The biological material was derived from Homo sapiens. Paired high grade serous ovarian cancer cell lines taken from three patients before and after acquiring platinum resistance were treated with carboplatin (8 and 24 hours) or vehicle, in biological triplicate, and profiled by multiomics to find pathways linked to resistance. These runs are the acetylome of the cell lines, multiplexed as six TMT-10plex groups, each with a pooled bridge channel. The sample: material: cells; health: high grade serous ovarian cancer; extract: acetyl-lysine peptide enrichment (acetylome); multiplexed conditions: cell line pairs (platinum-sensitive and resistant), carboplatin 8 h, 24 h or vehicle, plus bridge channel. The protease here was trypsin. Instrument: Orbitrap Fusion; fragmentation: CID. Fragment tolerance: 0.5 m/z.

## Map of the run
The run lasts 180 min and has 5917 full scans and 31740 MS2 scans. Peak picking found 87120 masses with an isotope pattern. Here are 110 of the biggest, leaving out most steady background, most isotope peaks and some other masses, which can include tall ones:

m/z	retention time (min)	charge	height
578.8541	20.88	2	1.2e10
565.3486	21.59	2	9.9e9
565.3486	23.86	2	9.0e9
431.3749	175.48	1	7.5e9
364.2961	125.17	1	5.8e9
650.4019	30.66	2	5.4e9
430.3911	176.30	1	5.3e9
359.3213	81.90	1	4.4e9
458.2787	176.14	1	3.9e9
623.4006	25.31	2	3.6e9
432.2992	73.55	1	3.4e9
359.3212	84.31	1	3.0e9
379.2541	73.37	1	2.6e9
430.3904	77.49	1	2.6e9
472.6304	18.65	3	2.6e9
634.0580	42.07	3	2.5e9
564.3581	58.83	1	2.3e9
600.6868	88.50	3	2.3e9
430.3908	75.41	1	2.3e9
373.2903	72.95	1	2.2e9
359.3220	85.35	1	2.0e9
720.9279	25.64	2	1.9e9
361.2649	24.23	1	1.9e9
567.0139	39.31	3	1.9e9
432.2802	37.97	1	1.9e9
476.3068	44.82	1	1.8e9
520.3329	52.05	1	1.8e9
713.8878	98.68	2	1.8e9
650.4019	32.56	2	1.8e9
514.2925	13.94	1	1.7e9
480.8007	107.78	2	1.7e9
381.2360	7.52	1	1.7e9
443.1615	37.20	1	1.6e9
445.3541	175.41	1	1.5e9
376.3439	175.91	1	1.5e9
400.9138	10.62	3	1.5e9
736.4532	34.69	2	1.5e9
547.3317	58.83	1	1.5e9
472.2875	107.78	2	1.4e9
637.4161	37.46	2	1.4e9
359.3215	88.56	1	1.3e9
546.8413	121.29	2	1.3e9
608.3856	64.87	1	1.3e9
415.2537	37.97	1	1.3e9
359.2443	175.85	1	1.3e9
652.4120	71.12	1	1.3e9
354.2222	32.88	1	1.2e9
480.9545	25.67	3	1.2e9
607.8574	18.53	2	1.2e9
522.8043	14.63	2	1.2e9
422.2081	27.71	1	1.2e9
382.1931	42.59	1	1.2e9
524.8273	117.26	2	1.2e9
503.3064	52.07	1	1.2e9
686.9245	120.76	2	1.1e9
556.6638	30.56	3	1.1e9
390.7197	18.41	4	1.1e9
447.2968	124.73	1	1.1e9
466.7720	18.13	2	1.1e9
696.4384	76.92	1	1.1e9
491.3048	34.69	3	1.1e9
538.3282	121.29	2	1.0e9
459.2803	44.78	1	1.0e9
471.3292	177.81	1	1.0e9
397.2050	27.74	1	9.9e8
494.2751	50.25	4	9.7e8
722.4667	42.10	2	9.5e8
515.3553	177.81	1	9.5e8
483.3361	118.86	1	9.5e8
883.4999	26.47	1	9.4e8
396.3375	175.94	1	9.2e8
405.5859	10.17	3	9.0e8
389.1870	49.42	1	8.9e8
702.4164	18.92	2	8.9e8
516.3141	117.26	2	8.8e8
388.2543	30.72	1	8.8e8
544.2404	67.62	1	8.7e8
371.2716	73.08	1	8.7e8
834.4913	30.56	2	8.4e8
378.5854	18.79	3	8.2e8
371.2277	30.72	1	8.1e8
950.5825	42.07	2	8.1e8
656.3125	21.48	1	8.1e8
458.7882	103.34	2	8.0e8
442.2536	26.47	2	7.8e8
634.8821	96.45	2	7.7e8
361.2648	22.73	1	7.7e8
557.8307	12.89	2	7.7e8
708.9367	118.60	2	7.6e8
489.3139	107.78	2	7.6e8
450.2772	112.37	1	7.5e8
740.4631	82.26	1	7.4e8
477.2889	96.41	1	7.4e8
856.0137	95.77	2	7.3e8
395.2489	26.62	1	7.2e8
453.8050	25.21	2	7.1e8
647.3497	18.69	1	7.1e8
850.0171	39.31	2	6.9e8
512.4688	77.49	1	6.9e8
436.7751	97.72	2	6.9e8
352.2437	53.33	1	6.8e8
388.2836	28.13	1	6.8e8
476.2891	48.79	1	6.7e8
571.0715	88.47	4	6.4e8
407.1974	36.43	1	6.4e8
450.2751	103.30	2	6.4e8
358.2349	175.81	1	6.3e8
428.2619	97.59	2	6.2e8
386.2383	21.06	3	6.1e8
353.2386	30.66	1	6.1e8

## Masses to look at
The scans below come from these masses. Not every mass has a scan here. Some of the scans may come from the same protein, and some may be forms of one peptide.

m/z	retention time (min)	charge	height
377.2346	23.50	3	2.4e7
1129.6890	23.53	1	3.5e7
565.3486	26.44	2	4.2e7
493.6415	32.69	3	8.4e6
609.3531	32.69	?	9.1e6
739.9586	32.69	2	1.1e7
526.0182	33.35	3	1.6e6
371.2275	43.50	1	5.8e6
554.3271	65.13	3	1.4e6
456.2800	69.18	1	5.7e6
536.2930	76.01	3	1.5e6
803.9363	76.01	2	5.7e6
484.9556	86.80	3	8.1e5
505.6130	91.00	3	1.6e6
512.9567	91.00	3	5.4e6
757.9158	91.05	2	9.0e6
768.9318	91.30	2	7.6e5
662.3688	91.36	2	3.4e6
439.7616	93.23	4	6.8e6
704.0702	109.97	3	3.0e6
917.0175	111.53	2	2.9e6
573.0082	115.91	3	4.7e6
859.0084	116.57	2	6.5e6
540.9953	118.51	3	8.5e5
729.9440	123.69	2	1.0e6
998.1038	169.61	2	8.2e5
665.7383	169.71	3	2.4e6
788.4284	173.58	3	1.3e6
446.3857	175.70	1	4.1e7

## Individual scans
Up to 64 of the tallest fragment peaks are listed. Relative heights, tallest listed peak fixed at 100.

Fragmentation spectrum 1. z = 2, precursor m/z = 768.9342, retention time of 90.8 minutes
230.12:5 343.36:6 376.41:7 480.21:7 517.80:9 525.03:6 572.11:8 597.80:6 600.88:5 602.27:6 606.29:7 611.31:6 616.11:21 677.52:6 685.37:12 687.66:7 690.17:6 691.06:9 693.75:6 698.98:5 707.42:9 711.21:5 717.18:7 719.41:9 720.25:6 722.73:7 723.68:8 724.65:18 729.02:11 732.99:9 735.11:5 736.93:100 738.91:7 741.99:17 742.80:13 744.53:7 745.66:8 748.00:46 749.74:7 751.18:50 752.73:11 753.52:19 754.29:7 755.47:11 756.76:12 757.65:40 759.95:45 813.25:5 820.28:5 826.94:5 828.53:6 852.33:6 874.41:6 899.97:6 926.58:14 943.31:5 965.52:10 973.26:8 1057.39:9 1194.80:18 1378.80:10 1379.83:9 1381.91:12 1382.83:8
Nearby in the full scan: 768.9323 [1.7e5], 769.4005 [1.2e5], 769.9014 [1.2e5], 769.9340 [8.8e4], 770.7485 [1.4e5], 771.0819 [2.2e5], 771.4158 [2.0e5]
Fragment annotation: 685.37 is y5, 926.58 is y7 +LQ, 1057.39 is y8 +M, 1194.80 is y9 +H, 597.80 is y9 2+, 480.21 is b2 +[TMT6plex]-LH, 611.31 is b3 +M, 724.65 is b4 +L, 852.33 is b5 +Q, 965.52 is b6 +I, 707.42 is b4-NH3, 759.95 is prec-H2O 2+
Candidate peptides:
* [TMT6plex]-LHMLQISYFR	99%
Protein: Endothelial protein C receptor (PROCR, Q9UNN8)

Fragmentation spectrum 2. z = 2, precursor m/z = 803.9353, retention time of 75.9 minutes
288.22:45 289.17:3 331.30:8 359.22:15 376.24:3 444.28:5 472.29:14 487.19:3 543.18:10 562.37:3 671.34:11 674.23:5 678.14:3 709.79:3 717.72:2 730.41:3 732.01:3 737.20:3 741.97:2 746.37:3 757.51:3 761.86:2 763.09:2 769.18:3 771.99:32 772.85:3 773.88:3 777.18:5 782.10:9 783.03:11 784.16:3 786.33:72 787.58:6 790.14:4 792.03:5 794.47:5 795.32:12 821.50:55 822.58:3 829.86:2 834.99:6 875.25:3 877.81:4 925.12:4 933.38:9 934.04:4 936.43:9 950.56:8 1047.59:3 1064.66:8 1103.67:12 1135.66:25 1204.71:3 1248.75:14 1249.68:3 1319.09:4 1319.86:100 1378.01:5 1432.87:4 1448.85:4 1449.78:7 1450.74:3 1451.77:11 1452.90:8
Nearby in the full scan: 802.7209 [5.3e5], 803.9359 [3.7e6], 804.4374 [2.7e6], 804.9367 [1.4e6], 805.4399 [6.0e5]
Fragment annotation: 288.22 is y2 +LR, 821.50 is y6, 936.43 is y7 +D, 1064.66 is y8 +Q, 1135.66 is y9 +A, 1248.75 is y10 +I, 359.22 is b1 +[TMT6plex]-E, 472.29 is b2 +I, 543.18 is b3 +A, 671.34 is b4 +Q, 786.33 is b5 +D, 933.38 is b6 +F, 1103.67 is b7 +K[Acetyl], 1204.71 is b8 +T, 1319.86 is b9 +D, 1432.87 is b10 +L, 487.19 is y4-NH3, 1047.59 is y8-NH3, 331.30 is a1, 444.28 is a2, 822.58 is y6 isotope, 1249.68 is y10 isotope
Candidate peptides:
* [TMT6plex]-EIAQDFK[Acetyl]TDLR	99%
Protein: Histone H3.3 (H3-3A, P84243) (or a close relative)

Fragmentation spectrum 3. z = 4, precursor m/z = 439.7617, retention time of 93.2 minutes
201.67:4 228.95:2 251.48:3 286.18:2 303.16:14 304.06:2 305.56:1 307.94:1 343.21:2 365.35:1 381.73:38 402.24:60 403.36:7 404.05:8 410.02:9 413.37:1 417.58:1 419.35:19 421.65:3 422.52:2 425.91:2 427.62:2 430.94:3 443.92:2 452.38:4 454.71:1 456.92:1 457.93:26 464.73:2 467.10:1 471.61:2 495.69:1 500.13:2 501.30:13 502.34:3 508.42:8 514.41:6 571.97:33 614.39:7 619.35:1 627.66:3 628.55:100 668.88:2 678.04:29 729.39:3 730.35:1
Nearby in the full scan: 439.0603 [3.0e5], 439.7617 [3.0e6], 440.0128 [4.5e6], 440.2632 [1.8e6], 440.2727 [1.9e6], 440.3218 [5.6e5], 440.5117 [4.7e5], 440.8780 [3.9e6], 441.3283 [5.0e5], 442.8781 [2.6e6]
Fragment annotation: 303.16 is y2 +QR, 402.24 is y3 +V, 201.67 is y3 2+, 501.30 is y4 +V, 614.39 is y5 +L, 729.39 is y6 +D, 421.65 is y7 2+ +I, 457.93 is b5 2+, 514.41 is b6 2+ +I, 571.97 is b7 2+ +D, 381.73 is b7 3+, 628.55 is b8 2+ +L, 419.35 is b8 3+, 678.04 is b9 2+ +V, 668.88 is b9-H2O 2+, 403.36 is y3 isotope, 502.34 is y4 isotope, 730.35 is y6 isotope
Candidate peptides:
* [TMT6plex]-FRFPHIDLVVQR	99%
Protein: Protein Niban 1 (NIBAN1, Q9BZQ8)

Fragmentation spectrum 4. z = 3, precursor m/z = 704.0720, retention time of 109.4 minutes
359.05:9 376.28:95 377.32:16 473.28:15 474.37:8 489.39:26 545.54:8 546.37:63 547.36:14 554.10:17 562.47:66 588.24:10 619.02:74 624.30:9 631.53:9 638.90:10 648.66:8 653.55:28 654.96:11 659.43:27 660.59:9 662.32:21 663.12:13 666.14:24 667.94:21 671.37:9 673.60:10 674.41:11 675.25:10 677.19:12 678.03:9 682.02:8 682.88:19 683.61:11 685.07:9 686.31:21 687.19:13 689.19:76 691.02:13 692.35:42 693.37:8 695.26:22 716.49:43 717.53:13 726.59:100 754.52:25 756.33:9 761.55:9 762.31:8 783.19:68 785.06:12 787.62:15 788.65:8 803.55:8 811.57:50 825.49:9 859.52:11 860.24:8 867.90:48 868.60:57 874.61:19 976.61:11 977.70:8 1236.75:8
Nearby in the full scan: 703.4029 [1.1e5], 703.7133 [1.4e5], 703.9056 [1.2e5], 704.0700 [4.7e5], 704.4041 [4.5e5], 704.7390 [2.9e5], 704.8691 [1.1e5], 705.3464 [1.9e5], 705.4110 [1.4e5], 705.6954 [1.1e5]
Fragment annotation: 376.28 is y1 +K[TMT6plex], 546.37 is y2 +K[Acetyl], 659.43 is y3 +L, 716.49 is y4 +G, 787.62 is y5 +A, 874.61 is y6 +S, 674.41 is y10 2+, 976.61 is b7, 562.47 is b8 2+ +F, 1236.75 is b9 +I, 619.02 is b9 2+, 662.32 is b10 2+ +S, 726.59 is b12 2+ +AG, 783.19 is b13 2+ +L, 867.90 is b14 2+ +K[Acetyl], 377.32 is y1 isotope, 547.36 is y2 isotope, 660.59 is y3 isotope, 717.53 is y4 isotope, 788.65 is y5 isotope, 977.70 is b7 isotope
Candidate peptides:
* [TMT6plex]-DYSAPVNFISAGLK[Acetyl]K[TMT6plex]	99%
Protein: Tuftelin-interacting protein 11 (TFIP11, Q9UBB9)

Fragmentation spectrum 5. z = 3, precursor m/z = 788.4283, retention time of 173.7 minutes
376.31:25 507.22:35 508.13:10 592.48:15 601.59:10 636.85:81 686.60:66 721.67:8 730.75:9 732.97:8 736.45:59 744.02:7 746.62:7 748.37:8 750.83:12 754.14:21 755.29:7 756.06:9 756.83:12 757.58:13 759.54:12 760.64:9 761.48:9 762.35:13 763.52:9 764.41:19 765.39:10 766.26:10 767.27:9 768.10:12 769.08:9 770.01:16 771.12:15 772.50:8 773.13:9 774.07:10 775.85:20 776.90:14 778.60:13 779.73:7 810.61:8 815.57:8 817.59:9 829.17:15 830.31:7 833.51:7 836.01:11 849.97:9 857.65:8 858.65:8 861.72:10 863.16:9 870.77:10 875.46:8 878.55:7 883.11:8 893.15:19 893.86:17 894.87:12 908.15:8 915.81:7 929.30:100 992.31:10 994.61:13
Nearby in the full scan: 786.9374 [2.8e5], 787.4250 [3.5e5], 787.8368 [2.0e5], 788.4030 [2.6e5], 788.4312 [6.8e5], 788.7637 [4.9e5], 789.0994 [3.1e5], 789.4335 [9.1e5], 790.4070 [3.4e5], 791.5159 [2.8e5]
Fragment annotation: 376.31 is y1 +K[TMT6plex], 507.22 is y2 +M, 764.41 is y4 +QE, 893.15 is y13 2+, 601.59 is b8 2+, 636.85 is b9 2+ +A, 686.60 is b10 2+ +V, 929.30 is b14 2+, 994.61 is b15 2+ +M, 875.46 is y5-H2O, 810.61 is y12-H2O 2+, 508.13 is y2 isotope, 765.39 is y4 isotope
Candidate peptides:
* [TMT6plex]-YSVFFQSLAVVEQEMK[TMT6plex]	90%
Protein: 26S proteasome non-ATPase regulatory subunit 6 (PSMD6, Q15008)

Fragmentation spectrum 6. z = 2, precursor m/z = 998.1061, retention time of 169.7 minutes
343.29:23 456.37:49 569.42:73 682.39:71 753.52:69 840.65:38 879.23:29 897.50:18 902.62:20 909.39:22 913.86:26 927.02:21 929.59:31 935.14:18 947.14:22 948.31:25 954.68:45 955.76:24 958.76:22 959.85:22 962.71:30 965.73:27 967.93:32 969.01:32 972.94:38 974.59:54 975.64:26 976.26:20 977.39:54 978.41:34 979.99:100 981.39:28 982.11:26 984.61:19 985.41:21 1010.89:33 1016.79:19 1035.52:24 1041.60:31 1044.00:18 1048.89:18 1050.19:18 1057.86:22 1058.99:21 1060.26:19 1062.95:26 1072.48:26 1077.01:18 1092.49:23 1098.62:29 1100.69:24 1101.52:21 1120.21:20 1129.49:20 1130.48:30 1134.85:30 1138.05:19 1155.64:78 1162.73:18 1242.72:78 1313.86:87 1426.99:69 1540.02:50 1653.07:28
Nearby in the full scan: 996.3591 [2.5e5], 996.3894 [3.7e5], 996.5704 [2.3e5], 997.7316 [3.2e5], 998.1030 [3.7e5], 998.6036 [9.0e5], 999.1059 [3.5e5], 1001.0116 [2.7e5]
Fragment annotation: 1041.60 is y9, 1098.62 is y10 +G, 1155.64 is y11 +G, 1242.72 is y12 +S, 1313.86 is y13 +A, 1426.99 is y14 +L, 1540.02 is y15 +I, 1653.07 is y16 +I, 343.29 is b1 +[TMT6plex]-L, 456.37 is b2 +I, 569.42 is b3 +I, 753.52 is b5 +LA, 840.65 is b6 +S, 897.50 is b7 +G, 954.68 is b8 +G, 1162.73 is b10-NH3, 955.76 is b8 isotope
Candidate peptides:
* [TMT6plex]-LIILASGGPQALVNIMR	99%
Protein: Catenin beta-1 (CTNNB1, P35222)

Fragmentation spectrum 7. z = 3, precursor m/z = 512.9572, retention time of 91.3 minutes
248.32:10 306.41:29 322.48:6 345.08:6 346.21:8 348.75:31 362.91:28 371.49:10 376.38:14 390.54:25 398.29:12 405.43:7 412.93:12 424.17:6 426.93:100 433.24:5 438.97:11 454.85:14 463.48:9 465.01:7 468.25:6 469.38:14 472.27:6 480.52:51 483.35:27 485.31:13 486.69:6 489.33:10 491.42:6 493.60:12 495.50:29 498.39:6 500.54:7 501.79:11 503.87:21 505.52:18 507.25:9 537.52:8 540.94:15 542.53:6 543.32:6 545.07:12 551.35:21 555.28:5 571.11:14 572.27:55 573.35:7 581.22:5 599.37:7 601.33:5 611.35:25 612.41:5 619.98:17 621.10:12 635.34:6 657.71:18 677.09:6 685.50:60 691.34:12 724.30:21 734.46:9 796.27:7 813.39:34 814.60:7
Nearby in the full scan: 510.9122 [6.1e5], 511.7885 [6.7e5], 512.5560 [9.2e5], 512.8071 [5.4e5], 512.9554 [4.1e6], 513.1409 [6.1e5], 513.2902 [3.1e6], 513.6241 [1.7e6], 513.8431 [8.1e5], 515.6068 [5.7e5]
Same neutral mass as scan 1, in a different charge state. Shared peaks include scan 1's b2, b3, b4 and y5.
Fragment annotation: 485.31 is y3 +YFR, 572.27 is y4 +S, 685.50 is y5 +I, 813.39 is y6 +Q, 480.52 is b2 +[TMT6plex]-LH, 611.35 is b3 +M, 306.41 is b3 2+, 724.30 is b4 +L, 362.91 is b4 2+, 426.93 is b5 2+ +Q, 483.35 is b6 2+ +I, 468.25 is y3-NH3, 555.28 is y4-NH3, 507.25 is prec-H2O 3+, 573.35 is y4 isotope, 612.41 is b3 isotope
Candidate peptides:
* [TMT6plex]-LHMLQISYFR	99%
Protein: Endothelial protein C receptor (PROCR, Q9UNN8)

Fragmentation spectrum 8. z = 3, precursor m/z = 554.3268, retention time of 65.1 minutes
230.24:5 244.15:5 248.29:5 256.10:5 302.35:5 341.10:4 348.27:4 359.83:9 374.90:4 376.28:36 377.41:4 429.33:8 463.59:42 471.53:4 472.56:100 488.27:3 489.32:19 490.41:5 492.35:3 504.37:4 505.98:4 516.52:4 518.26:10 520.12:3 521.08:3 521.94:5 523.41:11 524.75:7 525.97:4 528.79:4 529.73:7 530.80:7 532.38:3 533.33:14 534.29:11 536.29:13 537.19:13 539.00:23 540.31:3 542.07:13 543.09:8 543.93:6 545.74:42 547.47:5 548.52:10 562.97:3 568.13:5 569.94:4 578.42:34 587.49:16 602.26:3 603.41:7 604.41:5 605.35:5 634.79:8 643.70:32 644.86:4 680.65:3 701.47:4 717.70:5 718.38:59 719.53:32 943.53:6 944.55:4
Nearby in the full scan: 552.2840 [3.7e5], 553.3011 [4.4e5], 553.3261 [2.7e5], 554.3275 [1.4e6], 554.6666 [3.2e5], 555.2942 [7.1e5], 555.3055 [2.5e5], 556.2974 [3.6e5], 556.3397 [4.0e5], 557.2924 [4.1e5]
Fragment annotation: 376.28 is y1 +K[TMT6plex], 603.41 is y3 +GK[Acetyl], 528.79 is y7 2+, 602.26 is y8 2+ +F, 605.35 is b3 +[TMT6plex]-EVF, 643.70 is b9 2+, 359.83 is y4 2+ or b4 2+, 472.56 is y6 2+ or b6 2+, 634.79 is b9-NH3 2+ or b9-H2O 2+, 718.38 is y4 or b4, 548.52 is prec-H2O 3+, 377.41 is y1 isotope
Candidate peptides:
* [TMT6plex]-EVFIPQDGK[Acetyl]K[TMT6plex]	95%
Protein: Cysteine--tRNA ligase, cytoplasmic (CARS1, P49589)

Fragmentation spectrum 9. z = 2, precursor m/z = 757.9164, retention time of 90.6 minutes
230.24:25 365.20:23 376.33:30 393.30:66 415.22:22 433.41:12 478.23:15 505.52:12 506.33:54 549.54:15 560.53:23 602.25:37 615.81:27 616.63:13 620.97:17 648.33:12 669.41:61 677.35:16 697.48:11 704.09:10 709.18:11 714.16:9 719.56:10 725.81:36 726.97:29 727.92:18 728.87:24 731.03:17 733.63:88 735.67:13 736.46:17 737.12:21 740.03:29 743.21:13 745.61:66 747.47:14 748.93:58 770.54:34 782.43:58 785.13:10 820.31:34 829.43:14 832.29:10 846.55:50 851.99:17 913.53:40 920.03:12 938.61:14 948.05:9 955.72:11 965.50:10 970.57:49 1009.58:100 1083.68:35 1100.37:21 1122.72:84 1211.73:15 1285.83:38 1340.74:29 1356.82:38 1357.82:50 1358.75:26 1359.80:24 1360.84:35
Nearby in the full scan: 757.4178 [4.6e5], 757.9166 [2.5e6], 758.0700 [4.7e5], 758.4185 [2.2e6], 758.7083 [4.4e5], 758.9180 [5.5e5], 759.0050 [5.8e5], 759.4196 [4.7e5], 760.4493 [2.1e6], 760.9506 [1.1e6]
Fragment annotation: 602.25 is y5, 846.55 is y7 +IM, 1009.58 is y8 +Y, 505.52 is y8 2+, 1122.72 is y9 +I, 393.30 is b1 +[TMT6plex]-Y, 506.33 is b2 +I, 669.41 is b3 +Y, 782.43 is b4 +I, 913.53 is b5 +M, 970.57 is b6 +G, 1083.68 is b7 +I, 1211.73 is b8 +Q, 1340.74 is b9 +E, 415.22 is y3-NH3, 829.43 is y7-NH3, 365.20 is a1, 478.23 is a2, 748.93 is prec-H2O 2+
Candidate peptides:
* [TMT6plex]-YIYIMGIQER	99%
Protein: NAD-dependent malic enzyme, mitochondrial (ME2, P23368)

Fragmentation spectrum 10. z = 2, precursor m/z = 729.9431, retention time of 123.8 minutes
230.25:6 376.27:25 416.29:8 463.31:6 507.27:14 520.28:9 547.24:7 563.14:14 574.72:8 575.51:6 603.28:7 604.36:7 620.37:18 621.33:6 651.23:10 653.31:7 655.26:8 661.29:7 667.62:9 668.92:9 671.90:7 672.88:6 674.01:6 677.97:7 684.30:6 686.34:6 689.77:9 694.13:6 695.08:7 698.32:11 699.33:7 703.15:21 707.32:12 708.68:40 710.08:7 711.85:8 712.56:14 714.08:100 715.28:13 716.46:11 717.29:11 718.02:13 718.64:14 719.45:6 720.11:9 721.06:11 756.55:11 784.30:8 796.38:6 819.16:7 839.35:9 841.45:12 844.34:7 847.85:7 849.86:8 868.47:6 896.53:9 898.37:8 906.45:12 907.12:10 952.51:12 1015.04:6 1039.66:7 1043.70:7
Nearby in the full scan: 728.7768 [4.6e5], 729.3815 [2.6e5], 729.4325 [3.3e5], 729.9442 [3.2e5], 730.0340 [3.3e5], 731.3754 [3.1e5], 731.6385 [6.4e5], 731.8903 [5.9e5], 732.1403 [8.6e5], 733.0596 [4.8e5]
Fragment annotation: 376.27 is y1 +K[TMT6plex], 507.27 is y2 +M, 620.37 is y3 +L, 896.53 is y5 +YL, 1043.70 is y6 +F, 416.29 is b2 +[TMT6plex]-SV, 839.35 is b5 +FYL, 952.51 is b6 +L, 603.28 is y3-NH3, 721.06 is prec-H2O 2+, 621.33 is y3 isotope
Candidate peptides:
* [TMT6plex]-SVFYLLMK[TMT6plex]	95%
Protein: Nucleolar pre-ribosomal-associated protein 1 (URB1, O60287)

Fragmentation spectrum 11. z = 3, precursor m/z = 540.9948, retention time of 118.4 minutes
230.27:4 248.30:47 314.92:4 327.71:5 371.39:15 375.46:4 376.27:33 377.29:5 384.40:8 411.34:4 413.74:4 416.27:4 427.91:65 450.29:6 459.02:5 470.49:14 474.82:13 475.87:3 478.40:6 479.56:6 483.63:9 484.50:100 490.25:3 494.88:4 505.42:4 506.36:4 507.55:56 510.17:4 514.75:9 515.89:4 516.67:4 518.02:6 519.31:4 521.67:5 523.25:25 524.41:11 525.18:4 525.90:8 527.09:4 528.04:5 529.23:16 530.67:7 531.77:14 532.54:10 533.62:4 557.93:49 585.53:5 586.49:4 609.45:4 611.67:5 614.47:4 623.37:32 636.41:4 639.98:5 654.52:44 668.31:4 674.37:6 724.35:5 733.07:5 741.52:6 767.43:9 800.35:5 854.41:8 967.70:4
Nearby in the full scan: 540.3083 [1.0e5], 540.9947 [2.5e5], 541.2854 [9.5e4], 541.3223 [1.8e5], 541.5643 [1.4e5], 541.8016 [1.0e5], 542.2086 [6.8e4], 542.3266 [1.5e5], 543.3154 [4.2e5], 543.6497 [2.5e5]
Fragment annotation: 376.27 is y1 +K[TMT6plex], 507.55 is y2 +M, 654.52 is y3 +F, 767.43 is y4 +L, 384.40 is y4 2+, 741.52 is b4, 371.39 is b4 2+, 854.41 is b5 +L, 427.91 is b5 2+, 967.70 is b6 +L, 484.50 is b6 2+, 557.93 is b7 2+ +F, 623.37 is b8 2+ +M, 636.41 is y3-H2O, 377.29 is y1 isotope
Candidate peptides:
* [TMT6plex]-HNFLLLFMK[TMT6plex]	99%
Protein: Microtubule cross-linking factor 2 (MTCL2, O94964)

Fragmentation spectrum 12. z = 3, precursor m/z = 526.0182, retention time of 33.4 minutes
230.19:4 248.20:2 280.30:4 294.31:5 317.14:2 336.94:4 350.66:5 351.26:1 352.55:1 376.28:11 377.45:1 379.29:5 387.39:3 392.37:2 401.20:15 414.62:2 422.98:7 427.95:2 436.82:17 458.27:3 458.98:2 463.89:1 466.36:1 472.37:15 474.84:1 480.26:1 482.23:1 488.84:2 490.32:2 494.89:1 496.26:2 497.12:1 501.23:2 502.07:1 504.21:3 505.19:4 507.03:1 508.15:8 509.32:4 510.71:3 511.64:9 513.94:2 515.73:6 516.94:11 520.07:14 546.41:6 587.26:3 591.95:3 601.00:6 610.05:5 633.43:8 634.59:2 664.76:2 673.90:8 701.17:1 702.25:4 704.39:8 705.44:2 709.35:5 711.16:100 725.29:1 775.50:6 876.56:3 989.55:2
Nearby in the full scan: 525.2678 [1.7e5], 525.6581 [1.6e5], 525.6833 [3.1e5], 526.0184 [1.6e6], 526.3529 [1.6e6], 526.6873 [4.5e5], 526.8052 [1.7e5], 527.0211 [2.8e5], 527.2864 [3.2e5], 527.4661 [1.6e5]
Fragment annotation: 376.28 is y1 +K[TMT6plex], 546.41 is y2 +K[Acetyl], 633.43 is y3 +S, 704.39 is y4 +A, 775.50 is y5 +A, 876.56 is y6 +T, 294.31 is b1 2+ +[TMT6plex]-K[TMT6plex], 436.82 is b4 2+ +ITA, 472.37 is b5 2+ +A, 601.00 is b7 2+ +SK[Acetyl], 379.29 is y5-H2O 2+, 591.95 is b7-H2O 2+, 401.20 is b3 2+ or b7 3+, 520.07 is prec-H2O 3+, 377.45 is y1 isotope, 634.59 is y3 isotope, 705.44 is y4 isotope
Candidate peptides:
* [TMT6plex]-K[TMT6plex]ITAASK[Acetyl]K[TMT6plex]	99%
Protein: Large ribosomal subunit protein eL14 (RPL14, P50914)

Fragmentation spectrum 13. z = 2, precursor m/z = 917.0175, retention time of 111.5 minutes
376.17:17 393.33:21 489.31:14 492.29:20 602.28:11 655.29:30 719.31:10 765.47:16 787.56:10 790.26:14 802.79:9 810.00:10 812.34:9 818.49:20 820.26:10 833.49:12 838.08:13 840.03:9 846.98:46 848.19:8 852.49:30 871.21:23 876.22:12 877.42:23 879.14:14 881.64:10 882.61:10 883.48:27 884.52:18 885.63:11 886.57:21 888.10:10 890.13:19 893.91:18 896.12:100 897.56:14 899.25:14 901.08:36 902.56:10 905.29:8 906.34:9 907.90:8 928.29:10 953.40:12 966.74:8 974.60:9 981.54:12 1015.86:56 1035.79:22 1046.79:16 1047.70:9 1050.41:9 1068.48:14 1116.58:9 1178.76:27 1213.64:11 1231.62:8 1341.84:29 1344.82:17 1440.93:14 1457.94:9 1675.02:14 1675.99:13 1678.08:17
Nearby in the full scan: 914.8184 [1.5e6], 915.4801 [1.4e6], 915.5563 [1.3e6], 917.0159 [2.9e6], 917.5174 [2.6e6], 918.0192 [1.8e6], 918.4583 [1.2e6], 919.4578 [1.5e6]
Fragment annotation: 376.17 is y1 +K[TMT6plex], 489.31 is y2 +L, 602.28 is y3 +L, 765.47 is y4 +Y, 852.49 is y5 +S, 1015.86 is y6 +Y, 1178.76 is y7 +Y, 1341.84 is y8 +Y, 1440.93 is y9 +V, 393.33 is b1 +[TMT6plex]-Y, 492.29 is b2 +V, 655.29 is b3 +Y, 818.49 is b4 +Y, 981.54 is b5 +Y, 1068.48 is b6 +S, 1231.62 is b7 +Y, 1344.82 is b8 +L, 1457.94 is b9 +L, 1050.41 is b6-H2O, 1213.64 is b7-H2O, 907.90 is prec-H2O 2+
Candidate peptides:
* [TMT6plex]-YVYYYSYLLK[TMT6plex]	99%
Protein: Phosphatidylinositol 3,4,5-trisphosphate 3-phosphatase and dual-specificity protein phosphatase PTEN (PTEN, P60484)

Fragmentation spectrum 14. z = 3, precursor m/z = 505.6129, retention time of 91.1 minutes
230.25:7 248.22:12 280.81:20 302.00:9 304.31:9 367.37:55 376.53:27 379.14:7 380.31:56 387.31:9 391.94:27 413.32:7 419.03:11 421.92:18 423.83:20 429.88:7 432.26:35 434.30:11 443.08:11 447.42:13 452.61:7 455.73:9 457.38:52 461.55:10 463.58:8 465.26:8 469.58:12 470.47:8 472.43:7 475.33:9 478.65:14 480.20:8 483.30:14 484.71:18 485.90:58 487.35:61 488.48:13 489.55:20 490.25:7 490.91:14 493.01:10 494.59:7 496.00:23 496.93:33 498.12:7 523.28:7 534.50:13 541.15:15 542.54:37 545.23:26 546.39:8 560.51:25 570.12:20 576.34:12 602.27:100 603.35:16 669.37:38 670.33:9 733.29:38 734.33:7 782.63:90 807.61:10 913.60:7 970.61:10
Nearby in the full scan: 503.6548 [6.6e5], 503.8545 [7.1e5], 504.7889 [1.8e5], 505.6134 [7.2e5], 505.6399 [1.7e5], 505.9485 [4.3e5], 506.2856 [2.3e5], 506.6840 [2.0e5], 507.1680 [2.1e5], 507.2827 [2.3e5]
The same neutral mass as scan 9, at another charge and at about the same time. The peaks in common include scan 9's b3, b5, b6 and y5.
Fragment annotation: 432.26 is y3 +QER, 545.23 is y4 +I, 602.27 is y5 +G, 733.29 is y6 +M, 367.37 is y6 2+, 423.83 is y7 2+ +I, 669.37 is b3 +[TMT6plex]-YIY, 913.60 is b5 +IM, 457.38 is b5 2+, 970.61 is b6 +G, 485.90 is b6 2+, 542.54 is b7 2+ +I, 546.39 is y4 isotope, 603.35 is y5 isotope, 670.33 is b3 isotope, 734.33 is y6 isotope
Candidate peptides:
* [TMT6plex]-YIYIMGIQER	99%
Protein: NAD-dependent malic enzyme, mitochondrial (ME2, P23368)

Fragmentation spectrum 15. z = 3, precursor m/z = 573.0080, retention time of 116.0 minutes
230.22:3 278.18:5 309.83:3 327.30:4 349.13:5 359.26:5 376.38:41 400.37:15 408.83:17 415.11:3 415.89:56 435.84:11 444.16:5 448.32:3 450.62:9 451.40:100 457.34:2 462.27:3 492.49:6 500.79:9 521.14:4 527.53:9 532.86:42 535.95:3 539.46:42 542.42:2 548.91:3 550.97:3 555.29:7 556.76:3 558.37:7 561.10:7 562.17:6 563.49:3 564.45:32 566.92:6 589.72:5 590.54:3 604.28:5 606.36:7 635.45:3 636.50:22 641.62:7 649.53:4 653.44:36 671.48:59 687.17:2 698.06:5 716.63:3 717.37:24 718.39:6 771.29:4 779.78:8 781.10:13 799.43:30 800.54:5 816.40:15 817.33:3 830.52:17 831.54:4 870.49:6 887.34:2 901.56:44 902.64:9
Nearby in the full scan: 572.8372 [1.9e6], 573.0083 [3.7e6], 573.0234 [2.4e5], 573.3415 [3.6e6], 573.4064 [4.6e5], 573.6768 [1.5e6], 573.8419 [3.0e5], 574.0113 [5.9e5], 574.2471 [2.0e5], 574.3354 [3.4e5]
Fragment annotation: 376.38 is y1 +K[TMT6plex], 539.46 is y2 +Y, 653.44 is y3 +N, 816.40 is y4 +Y, 408.83 is y4 2+, 887.34 is y5 +A, 500.79 is y6 2+ +L, 457.34 is b2 +[TMT6plex]-NL, 604.28 is b3 +F, 717.37 is b4 +I, 830.52 is b5 +L, 415.89 is b5 2+, 901.56 is b6 +A, 451.40 is b6 2+, 532.86 is b7 2+ +Y, 671.48 is b9 2+ +NY, 799.43 is y4-NH3, 718.39 is b4 isotope, 800.54 is y4-NH3 isotope, 817.33 is y4 isotope, 831.54 is b5 isotope, 902.64 is b6 isotope
Candidate peptides:
* [TMT6plex]-NLFILAYNYK[TMT6plex]	99%
Protein: Fatty acid CoA ligase Acsl3 (ACSL3, O95573)

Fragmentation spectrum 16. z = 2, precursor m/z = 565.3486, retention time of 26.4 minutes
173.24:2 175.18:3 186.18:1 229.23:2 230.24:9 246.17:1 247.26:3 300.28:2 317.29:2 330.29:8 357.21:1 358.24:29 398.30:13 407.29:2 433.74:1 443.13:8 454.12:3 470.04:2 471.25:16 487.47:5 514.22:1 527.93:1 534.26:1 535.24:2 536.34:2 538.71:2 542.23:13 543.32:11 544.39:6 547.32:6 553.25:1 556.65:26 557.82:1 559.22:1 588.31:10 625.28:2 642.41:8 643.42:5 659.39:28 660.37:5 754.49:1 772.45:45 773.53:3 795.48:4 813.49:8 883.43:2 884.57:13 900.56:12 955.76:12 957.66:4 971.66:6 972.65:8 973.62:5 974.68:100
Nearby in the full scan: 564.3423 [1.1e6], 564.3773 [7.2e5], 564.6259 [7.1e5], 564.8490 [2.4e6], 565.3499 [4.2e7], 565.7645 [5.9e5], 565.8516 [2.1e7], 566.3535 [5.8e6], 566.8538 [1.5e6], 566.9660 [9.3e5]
Fragment annotation: 175.18 is y1 +R, 246.17 is y2 +A, 588.31 is y5 +TK[Acetyl]A, 659.39 is y6 +A, 772.45 is y7 +L, 358.24 is b1 +[TMT6plex]-Q, 471.25 is b2 +L, 542.23 is b3 +A, 643.42 is b4 +T, 813.49 is b5 +K[Acetyl], 884.57 is b6 +A, 955.76 is b7 +A, 229.23 is y2-NH3, 300.28 is y3-NH3, 642.41 is y6-NH3, 795.48 is b5-H2O, 398.30 is b5-H2O 2+, 330.29 is a1 or y6 2+, 556.65 is prec-H2O 2+, 660.37 is y6 isotope, 773.53 is y7 isotope
Candidate peptides:
* [TMT6plex]-QLATK[Acetyl]AAR	99%
Protein: Histone H3.3 (H3-3A, P84243) (or a close relative)

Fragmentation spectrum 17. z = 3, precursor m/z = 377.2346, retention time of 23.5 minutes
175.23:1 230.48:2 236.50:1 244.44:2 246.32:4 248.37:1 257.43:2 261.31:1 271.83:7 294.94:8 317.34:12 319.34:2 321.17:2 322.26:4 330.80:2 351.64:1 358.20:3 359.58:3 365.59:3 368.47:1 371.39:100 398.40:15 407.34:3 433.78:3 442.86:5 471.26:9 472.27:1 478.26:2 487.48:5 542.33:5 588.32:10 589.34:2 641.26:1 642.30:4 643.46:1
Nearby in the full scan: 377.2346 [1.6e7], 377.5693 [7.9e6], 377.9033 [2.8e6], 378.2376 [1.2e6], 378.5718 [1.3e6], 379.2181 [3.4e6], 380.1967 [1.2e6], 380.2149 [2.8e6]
Same neutral mass as scan 16, at another charge, but 3 min earlier. The peaks in common include scan 16's b1, b2, b3 and y5.
Fragment annotation: 317.34 is y3 +AAR, 588.32 is y5 +TK[Acetyl], 294.94 is y5 2+, 358.20 is b1 +[TMT6plex]-Q, 471.26 is b2 +L, 542.33 is b3 +A, 322.26 is b4 2+ +T, 407.34 is b5 2+ +K[Acetyl], 442.86 is b6 2+ +A, 642.30 is y6-NH3, 398.40 is b5-H2O 2+, 433.78 is b6-H2O 2+, 371.39 is prec-H2O 3+, 472.27 is b2 isotope, 589.34 is y5 isotope
Candidate peptides:
* [TMT6plex]-QLATK[Acetyl]AAR	99%
Protein: Histone H3.3 (H3-3A, P84243) (or a close relative)

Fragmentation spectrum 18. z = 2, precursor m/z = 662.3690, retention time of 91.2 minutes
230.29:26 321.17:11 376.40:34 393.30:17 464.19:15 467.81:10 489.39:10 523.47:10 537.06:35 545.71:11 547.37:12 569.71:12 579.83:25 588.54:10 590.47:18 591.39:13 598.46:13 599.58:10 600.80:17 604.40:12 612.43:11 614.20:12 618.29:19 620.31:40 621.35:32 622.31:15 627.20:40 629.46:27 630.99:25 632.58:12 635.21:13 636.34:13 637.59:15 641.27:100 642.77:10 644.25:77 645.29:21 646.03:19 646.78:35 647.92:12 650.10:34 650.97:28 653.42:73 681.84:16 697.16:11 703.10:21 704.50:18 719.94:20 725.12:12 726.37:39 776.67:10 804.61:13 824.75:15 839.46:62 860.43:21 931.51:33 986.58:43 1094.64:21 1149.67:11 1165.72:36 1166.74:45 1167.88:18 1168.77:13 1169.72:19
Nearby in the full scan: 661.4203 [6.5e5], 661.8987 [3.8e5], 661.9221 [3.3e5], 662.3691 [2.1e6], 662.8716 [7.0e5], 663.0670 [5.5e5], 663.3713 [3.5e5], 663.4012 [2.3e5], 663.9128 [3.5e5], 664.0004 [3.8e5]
Fragment annotation: 598.46 is y4, 860.43 is y6 +YV, 931.51 is y7 +A, 393.30 is b1 +[TMT6plex]-Y, 464.19 is b2 +A, 627.20 is b3 +Y, 726.37 is b4 +V, 839.46 is b5 +L, 986.58 is b6 +F, 1149.67 is b7 +Y, 321.17 is y2-NH3, 653.42 is prec-H2O 2+
Candidate peptides:
* [TMT6plex]-YAYVLFYR	99%
Protein: Ubiquitin carboxyl-terminal hydrolase 19 (USP19, O94966)

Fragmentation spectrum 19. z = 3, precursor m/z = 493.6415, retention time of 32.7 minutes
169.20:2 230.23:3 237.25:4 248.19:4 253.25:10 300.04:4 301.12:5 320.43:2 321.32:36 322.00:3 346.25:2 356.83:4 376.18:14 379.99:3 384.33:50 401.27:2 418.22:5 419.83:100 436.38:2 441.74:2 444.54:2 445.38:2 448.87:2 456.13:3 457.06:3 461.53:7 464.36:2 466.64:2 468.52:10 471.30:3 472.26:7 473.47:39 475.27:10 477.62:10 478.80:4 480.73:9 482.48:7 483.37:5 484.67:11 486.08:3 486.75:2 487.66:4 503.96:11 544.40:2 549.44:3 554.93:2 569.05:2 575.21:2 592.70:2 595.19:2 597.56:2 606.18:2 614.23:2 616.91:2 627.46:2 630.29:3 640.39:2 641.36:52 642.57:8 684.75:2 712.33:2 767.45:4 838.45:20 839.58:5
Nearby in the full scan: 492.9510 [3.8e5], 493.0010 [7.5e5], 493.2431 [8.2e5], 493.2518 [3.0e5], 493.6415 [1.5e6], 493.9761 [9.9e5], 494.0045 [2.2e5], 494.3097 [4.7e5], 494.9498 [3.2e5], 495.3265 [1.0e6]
Fragment annotation: 376.18 is y1 +K[TMT6plex], 473.47 is y2 +P, 544.40 is y3 +A, 641.36 is y4 +P, 321.32 is y4 2+, 356.83 is y5 2+ +A, 441.74 is y6 2+ +K[Acetyl], 301.12 is b1 +[TMT6plex]-A, 767.45 is b5, 384.33 is b5 2+, 838.45 is b6 +A, 419.83 is b6 2+, 468.52 is b7 2+ +P, 503.96 is b8 2+ +A, 839.58 is b6 isotope
Candidate peptides:
* [TMT6plex]-APAQK[Acetyl]APAPK[TMT6plex]	99%
Protein: Large ribosomal subunit protein eL14 (RPL14, P50914)

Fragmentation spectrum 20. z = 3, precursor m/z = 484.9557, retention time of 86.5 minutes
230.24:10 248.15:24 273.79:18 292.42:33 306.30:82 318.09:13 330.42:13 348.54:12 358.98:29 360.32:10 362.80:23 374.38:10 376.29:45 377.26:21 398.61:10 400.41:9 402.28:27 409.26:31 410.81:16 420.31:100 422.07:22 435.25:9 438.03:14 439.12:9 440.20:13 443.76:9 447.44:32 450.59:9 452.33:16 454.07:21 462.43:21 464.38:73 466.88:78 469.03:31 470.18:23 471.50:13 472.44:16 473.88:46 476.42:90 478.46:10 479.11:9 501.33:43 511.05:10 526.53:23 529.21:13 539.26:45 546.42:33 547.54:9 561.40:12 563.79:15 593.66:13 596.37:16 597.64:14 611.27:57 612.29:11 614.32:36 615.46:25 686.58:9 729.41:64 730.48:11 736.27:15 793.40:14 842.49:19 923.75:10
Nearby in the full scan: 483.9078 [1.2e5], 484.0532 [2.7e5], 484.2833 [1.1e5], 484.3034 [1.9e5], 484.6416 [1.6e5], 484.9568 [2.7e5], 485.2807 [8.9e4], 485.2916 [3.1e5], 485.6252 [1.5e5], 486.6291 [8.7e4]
Against scan 3, the neutral mass is about 303.17 Da lighter. The peaks in common include that scan's y3, y4, y5 and y6. Moved by the same mass, divided by the ion's charge: that scan's b5 2+ to 306.30 (b3 2+ here), b6 2+ to 362.80 (b4 2+ here), b7 2+ to 420.31 (b5 2+ here), b9 2+ to 526.53 (b7 2+ here).
Fragment annotation: 402.28 is y3 +VQR, 501.33 is y4 +V, 614.32 is y5 +L, 729.41 is y6 +D, 842.49 is y7 +I, 539.26 is y9 2+ +PH, 611.27 is b3 +[TMT6plex]-FPH, 306.30 is b3 2+, 362.80 is b4 2+ +I, 420.31 is b5 2+ +D, 526.53 is b7 2+ +LV, 479.11 is prec-H2O 3+, 612.29 is b3 isotope, 730.48 is y6 isotope
Candidate peptides:
* [TMT6plex]-FPHIDLVVQR	99%
Protein: Protein Niban 1 (NIBAN1, Q9BZQ8)

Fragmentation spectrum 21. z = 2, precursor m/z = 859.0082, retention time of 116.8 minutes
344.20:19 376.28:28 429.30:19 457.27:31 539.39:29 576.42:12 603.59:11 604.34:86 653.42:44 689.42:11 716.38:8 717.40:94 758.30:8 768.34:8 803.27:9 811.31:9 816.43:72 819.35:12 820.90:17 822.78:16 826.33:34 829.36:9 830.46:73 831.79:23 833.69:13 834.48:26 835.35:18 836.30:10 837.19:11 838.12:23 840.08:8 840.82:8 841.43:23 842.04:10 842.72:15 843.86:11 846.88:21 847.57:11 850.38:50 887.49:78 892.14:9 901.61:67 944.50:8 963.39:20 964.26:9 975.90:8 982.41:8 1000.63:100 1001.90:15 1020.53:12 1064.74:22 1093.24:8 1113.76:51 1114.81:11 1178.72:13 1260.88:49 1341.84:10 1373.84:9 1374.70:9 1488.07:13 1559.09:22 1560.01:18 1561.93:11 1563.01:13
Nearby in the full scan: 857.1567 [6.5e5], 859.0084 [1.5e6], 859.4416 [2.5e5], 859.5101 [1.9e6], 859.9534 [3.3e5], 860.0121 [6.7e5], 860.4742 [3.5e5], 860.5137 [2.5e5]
Same neutral mass as scan 15, at another charge. Recurring here: scan 15's b4, b5, b6, y1, y2, y3, y4 and y5.
Fragment annotation: 376.28 is y1 +K[TMT6plex], 539.39 is y2 +Y, 653.42 is y3 +N, 816.43 is y4 +Y, 887.49 is y5 +A, 1000.63 is y6 +L, 1113.76 is y7 +I, 1260.88 is y8 +F, 1373.84 is y9 +L, 344.20 is b1 +[TMT6plex]-N, 457.27 is b2 +L, 604.34 is b3 +F, 717.40 is b4 +I, 830.46 is b5 +L, 901.61 is b6 +A, 1064.74 is b7 +Y, 1178.72 is b8 +N, 1341.84 is b9 +Y, 429.30 is a2, 576.42 is a3, 689.42 is a4, 850.38 is prec-H2O 2+, 1114.81 is y7 isotope, 1374.70 is y9 isotope
Candidate peptides:
* [TMT6plex]-NLFILAYNYK[TMT6plex]	99%
Protein: Fatty acid CoA ligase Acsl3 (ACSL3, O95573)

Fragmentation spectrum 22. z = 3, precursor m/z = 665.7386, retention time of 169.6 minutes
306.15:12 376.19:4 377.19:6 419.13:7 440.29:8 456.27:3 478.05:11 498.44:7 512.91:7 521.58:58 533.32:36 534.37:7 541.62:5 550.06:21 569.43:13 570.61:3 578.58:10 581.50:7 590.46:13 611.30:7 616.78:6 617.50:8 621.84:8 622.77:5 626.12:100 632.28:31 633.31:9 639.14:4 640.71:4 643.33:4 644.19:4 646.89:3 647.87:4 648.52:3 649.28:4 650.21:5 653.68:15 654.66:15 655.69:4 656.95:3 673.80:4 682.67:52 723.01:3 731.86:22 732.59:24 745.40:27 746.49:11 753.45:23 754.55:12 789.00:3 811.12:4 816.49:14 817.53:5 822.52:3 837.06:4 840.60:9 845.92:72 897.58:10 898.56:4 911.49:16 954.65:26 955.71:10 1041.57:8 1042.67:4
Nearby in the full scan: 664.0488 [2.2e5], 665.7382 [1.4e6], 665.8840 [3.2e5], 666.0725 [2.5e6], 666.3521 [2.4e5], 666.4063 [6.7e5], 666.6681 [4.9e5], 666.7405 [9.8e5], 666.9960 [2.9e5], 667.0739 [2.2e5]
Same neutral mass as scan 6, at another charge and at about the same time. Recurring here: scan 6's b2, b3, b5, b6, b7, b8 and y9.
Fragment annotation: 306.15 is y2 +MR, 533.32 is y4 +NI, 632.28 is y5 +V, 745.40 is y6 +L, 816.49 is y7 +A, 1041.57 is y9 +PQ, 521.58 is y9 2+, 550.06 is y10 2+ +G, 578.58 is y11 2+ +G, 621.84 is y12 2+ +S, 456.27 is b2 +[TMT6plex]-LI, 569.43 is b3 +I, 753.45 is b5 +LA, 840.60 is b6 +S, 897.58 is b7 +G, 954.65 is b8 +G, 478.05 is b8 2+, 590.46 is b10 2+ +PQ, 626.12 is b11 2+ +A, 682.67 is b12 2+ +L, 731.86 is b13 2+ +V, 789.00 is b14 2+ +N, 845.92 is b15 2+ +I, 911.49 is b16 2+ +M, 822.52 is b6-H2O, 534.37 is y4 isotope, 570.61 is b3 isotope, 633.31 is y5 isotope, 746.49 is y6 isotope, 754.55 is b5 isotope, 817.53 is y7 isotope, 898.56 is b7 isotope, 955.71 is b8 isotope, 1042.67 is y9 isotope
Candidate peptides:
* [TMT6plex]-LIILASGGPQALVNIMR	99%
Protein: Catenin beta-1 (CTNNB1, P35222)

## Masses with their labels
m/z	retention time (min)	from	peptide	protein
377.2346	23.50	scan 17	[TMT6plex]-QLATK[Acetyl]AAR	H3-3A (or a close relative)
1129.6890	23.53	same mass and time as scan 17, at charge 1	[TMT6plex]-QLATK[Acetyl]AAR	H3-3A (or a close relative)
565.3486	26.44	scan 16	[TMT6plex]-QLATK[Acetyl]AAR	H3-3A (or a close relative)
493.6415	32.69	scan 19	[TMT6plex]-APAQK[Acetyl]APAPK[TMT6plex]	RPL14
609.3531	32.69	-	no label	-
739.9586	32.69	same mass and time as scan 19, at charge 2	[TMT6plex]-APAQK[Acetyl]APAPK[TMT6plex]	RPL14
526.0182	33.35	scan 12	[TMT6plex]-K[TMT6plex]ITAASK[Acetyl]K[TMT6plex]	RPL14
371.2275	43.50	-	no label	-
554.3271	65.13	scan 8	[TMT6plex]-EVFIPQDGK[Acetyl]K[TMT6plex]	CARS1
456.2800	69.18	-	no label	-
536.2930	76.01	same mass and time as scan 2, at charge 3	[TMT6plex]-EIAQDFK[Acetyl]TDLR	H3-3A (or a close relative)
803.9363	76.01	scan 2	[TMT6plex]-EIAQDFK[Acetyl]TDLR	H3-3A (or a close relative)
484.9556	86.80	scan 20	[TMT6plex]-FPHIDLVVQR	NIBAN1
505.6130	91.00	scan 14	[TMT6plex]-YIYIMGIQER	ME2
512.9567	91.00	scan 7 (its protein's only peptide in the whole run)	[TMT6plex]-LHMLQISYFR	PROCR (rests on one peptide)
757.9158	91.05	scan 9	[TMT6plex]-YIYIMGIQER	ME2
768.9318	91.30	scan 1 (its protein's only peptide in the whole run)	[TMT6plex]-LHMLQISYFR	PROCR (rests on one peptide)
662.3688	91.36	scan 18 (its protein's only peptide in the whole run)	[TMT6plex]-YAYVLFYR	USP19 (rests on one peptide)
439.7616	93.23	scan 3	[TMT6plex]-FRFPHIDLVVQR	NIBAN1
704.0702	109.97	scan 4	[TMT6plex]-DYSAPVNFISAGLK[Acetyl]K[TMT6plex]	TFIP11
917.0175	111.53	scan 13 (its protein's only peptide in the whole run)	[TMT6plex]-YVYYYSYLLK[TMT6plex]	PTEN (rests on one peptide)
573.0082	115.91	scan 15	[TMT6plex]-NLFILAYNYK[TMT6plex]	ACSL3
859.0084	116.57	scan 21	[TMT6plex]-NLFILAYNYK[TMT6plex]	ACSL3
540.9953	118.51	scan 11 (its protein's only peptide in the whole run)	[TMT6plex]-HNFLLLFMK[TMT6plex]	MTCL2 (rests on one peptide)
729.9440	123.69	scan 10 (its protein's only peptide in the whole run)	[TMT6plex]-SVFYLLMK[TMT6plex]	URB1 (rests on one peptide)
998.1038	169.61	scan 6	[TMT6plex]-LIILASGGPQALVNIMR	CTNNB1
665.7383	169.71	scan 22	[TMT6plex]-LIILASGGPQALVNIMR	CTNNB1
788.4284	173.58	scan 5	[TMT6plex]-YSVFFQSLAVVEQEMK[TMT6plex]	PSMD6
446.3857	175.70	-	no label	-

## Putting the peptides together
- Scans 2, 16 and 17: 2 peptides of Histone H3.3 (H3-3A, P84243). These scans cover residues 20-27 and 74-84 of its 136 residues. Each could also come from a close relative.
- Scans 3 and 20: 2 peptides of Protein Niban 1 (NIBAN1, Q9BZQ8). These scans cover residues 427-438 of its 928 residues.
- Scans 12 and 19: 2 peptides of Large ribosomal subunit protein eL14 (RPL14, P50914). These scans cover residues 165-172 and 200-209 of its 215 residues.